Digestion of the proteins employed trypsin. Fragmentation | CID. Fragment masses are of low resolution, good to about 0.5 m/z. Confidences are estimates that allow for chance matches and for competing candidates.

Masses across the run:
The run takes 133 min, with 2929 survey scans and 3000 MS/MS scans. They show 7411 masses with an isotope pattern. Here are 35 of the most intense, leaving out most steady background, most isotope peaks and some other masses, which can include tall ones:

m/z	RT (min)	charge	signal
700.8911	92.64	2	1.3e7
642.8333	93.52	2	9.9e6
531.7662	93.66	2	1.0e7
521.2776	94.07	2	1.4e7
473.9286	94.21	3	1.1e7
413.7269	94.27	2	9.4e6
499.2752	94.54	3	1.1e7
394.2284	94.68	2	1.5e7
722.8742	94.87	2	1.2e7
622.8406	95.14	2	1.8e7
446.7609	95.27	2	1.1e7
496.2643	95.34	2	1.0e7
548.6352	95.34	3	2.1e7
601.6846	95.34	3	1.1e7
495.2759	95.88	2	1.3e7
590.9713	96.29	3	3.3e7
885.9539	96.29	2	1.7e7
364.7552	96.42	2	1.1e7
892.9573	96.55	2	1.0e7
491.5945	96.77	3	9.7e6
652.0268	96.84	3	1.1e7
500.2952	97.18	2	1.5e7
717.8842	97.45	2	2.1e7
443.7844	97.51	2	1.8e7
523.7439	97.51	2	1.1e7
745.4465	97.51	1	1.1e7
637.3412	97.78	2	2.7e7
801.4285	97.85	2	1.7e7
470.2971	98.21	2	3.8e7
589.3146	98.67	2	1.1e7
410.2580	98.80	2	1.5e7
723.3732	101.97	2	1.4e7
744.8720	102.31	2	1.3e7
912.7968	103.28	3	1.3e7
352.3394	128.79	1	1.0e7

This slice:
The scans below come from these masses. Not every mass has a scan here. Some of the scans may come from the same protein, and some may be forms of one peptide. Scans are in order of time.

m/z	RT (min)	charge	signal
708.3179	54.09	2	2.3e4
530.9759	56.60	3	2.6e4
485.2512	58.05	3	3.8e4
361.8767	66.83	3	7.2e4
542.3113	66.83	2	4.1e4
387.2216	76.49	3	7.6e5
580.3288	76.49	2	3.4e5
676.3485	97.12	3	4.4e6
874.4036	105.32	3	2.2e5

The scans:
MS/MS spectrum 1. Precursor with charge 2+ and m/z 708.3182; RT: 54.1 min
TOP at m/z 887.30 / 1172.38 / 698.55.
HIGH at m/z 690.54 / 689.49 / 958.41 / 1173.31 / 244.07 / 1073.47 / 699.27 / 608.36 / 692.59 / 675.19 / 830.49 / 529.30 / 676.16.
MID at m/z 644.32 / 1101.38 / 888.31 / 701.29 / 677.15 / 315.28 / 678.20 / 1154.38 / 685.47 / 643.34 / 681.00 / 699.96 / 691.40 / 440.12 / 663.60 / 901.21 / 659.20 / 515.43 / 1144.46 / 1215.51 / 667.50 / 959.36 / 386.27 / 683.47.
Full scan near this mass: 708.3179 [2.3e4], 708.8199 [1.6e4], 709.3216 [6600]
Fragment assignments: y_9 = 887.30; b_13 = 1172.38; y_10 = 958.41; b_13 isotope = 1173.31; y_2 or a_3 = 244.07; y_11 = 1073.47; precursor-H2O^2 = 699.27; y_13^2 = 608.36; y_8 = 830.49; b_6 = 529.30; y_6 = 644.32; b_12 = 1101.38; y_9 isotope = 888.31; y_7 = 701.29; y_3 = 315.28; b_13-H2O = 1154.38; b_5-H2O = 440.12; b_10 = 901.21; y_5 = 515.43; y_12 = 1144.46; y_13 = 1215.51; y_10 isotope = 959.36; y_4 = 386.27
Interpretation: AEAADAGEGEEAAPK, confident, 99%

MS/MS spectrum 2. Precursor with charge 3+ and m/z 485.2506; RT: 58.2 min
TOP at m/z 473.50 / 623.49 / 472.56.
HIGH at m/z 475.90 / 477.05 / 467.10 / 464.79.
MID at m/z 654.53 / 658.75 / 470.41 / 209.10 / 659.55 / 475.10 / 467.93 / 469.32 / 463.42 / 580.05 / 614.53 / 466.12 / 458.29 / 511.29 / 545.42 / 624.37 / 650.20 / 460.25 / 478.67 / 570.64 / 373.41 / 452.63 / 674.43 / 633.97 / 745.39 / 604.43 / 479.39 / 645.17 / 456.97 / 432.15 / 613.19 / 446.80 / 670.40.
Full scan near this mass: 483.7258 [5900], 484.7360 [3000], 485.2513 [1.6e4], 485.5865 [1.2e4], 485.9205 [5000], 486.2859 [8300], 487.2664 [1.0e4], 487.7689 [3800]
Fragment assignments: y_12^2 = 623.49; y_8^2 = 472.56; b_13^2 = 654.53; y_13^2 = 658.75; b_2 = 209.10; y_11^2 = 580.05; b_6 = 511.29; y_4 = 545.42; y_6^2 = 373.41; y_5 = 674.43; y_6 = 745.39; precursor-H2O^3 = 479.39; y_3 = 432.15
Interpretation: HASGGTPTAELREK, confident, 99%

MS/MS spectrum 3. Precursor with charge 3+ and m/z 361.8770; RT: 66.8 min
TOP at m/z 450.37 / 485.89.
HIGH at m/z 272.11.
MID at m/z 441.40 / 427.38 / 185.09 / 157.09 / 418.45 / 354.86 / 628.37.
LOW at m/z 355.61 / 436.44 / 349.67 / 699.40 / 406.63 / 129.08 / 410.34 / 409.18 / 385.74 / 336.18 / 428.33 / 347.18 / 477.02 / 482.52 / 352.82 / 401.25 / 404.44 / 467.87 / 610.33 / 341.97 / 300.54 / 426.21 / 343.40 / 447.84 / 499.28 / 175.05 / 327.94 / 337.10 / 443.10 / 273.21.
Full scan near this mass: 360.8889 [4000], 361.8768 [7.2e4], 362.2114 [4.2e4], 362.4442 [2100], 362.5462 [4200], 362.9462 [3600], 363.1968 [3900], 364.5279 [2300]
Fragment assignments: y_8^2 = 450.37; y_9^2 = 485.89; y_2 = 272.11; y_8-H2O^2 = 441.40; b_2 = 185.09; a_2 or y_1-H2O = 157.09; b_8^2 = 406.63; y_7^2 = 385.74; y_6^2 = 336.18; y_3 = 401.25
Interpretation: LAEVAAKEPR, confident, 99%

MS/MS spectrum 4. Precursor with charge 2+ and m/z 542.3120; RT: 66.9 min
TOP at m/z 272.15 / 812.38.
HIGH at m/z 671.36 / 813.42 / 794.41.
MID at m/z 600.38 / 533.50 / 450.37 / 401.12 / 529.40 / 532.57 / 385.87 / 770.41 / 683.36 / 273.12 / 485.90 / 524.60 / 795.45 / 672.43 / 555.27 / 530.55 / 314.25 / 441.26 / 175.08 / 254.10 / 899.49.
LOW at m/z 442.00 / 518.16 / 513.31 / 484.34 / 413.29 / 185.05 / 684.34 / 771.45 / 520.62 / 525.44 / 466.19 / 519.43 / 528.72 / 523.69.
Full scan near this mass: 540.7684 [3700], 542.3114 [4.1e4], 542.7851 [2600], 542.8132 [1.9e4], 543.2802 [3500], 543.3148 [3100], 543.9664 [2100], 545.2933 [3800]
The same neutral mass as scan 3, in a different charge state and at about the same time. Shared peaks include that scan's b_2, y_2, y_3, y_7^2, y_8^2 and y_9^2.
Fragment assignments: y_2 = 272.15; b_8 = 812.38; y_6 = 671.36; b_8 isotope = 813.42; b_8-H2O = 794.41; y_5 = 600.38; precursor-H2O^2 = 533.50; y_8^2 = 450.37; y_3 = 401.12; y_4 = 529.40; y_7^2 = 385.87; y_7 = 770.41; b_7 = 683.36; y_9^2 = 485.90; y_6 isotope = 672.43; b_6 = 555.27; b_3 = 314.25; y_1 = 175.08; y_2-H2O = 254.10; y_8 = 899.49; b_5 = 484.34; b_4 = 413.29; b_2 = 185.05; b_7 isotope = 684.34; y_7 isotope = 771.45; b_5-H2O = 466.19
Interpretation: LAEVAAKEPR, confident, 99%

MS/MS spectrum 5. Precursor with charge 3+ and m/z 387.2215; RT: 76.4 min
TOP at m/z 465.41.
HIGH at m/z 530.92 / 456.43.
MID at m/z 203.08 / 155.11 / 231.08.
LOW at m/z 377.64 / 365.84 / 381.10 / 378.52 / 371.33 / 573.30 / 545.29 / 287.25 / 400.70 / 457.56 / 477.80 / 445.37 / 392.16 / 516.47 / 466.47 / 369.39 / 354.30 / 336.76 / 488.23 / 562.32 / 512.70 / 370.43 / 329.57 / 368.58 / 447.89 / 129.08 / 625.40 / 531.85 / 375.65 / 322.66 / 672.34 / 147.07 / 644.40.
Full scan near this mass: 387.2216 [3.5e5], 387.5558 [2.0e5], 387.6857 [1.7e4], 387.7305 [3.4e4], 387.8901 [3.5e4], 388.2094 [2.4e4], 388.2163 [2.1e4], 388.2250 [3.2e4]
Fragment assignments: y_9^2 = 465.41; y_10^2 = 530.92; y_9-H2O^2 = 456.43; a_2 = 203.08; b_2 = 231.08; b_8-H2O^2 = 377.64; y_3-NH3 = 371.33; y_6 = 573.30; y_6^2 = 287.25; y_8^2 = 400.70
Interpretation: VMEQVGAGIKK, confident, 99%

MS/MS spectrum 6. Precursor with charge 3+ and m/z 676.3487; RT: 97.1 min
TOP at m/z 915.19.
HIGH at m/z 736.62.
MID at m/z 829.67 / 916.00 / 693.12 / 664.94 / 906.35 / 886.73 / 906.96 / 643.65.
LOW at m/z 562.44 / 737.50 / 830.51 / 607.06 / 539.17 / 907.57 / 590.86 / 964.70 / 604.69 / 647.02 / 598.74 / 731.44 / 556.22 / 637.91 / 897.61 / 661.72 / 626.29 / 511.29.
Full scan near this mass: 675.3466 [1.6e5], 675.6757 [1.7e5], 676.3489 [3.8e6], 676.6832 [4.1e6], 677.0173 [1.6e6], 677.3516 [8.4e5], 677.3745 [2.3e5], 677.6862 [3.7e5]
Fragment assignments: y_17^2 = 915.19; y_14^2 = 736.62; y_15^2 = 829.67; y_13^2 = 693.12; b_6 = 643.65; y_11^2 = 607.06; y_18^2 = 964.70
Interpretation: VVGNWSGDATLAEVERAPR, probable, 90%

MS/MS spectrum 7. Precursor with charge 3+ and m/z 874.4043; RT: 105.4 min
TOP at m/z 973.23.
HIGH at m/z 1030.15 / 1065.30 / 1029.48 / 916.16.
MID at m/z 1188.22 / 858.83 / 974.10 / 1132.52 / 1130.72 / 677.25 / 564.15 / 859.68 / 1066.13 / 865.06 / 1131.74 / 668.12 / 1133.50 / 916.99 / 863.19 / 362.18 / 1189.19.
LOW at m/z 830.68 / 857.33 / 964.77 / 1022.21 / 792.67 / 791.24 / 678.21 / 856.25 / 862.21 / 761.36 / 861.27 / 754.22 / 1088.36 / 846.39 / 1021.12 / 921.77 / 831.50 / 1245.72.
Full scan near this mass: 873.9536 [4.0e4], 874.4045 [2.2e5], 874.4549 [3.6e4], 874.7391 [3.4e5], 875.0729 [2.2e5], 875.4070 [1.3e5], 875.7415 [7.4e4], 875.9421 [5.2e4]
Fragment assignments: y_16^2 = 973.23; y_18^2 = 1065.30; y_17^2 = 1029.48; y_15^2 = 916.16; y_20^2 = 1188.22; y_14^2 = 858.83; y_19^2 = 1130.72; b_6 = 677.25; b_5 = 564.15; y_11^2 = 668.12; b_3 = 362.18; b_7 = 791.24; b_6 isotope = 678.21; y_19^3 = 754.22
Interpretation: DMDMAINNPVWGLYDAPWKNDR, probable, 90%

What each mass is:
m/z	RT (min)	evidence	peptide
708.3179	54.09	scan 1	AEAADAGEGEEAAPK
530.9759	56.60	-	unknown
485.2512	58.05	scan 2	HASGGTPTAELREK
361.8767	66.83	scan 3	LAEVAAKEPR
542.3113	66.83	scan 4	LAEVAAKEPR
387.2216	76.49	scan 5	VMEQVGAGIKK
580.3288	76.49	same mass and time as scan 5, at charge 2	VMEQVGAGIKK
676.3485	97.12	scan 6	VVGNWSGDATLAEVERAPR
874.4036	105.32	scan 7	DMDMAINNPVWGLYDAPWKNDR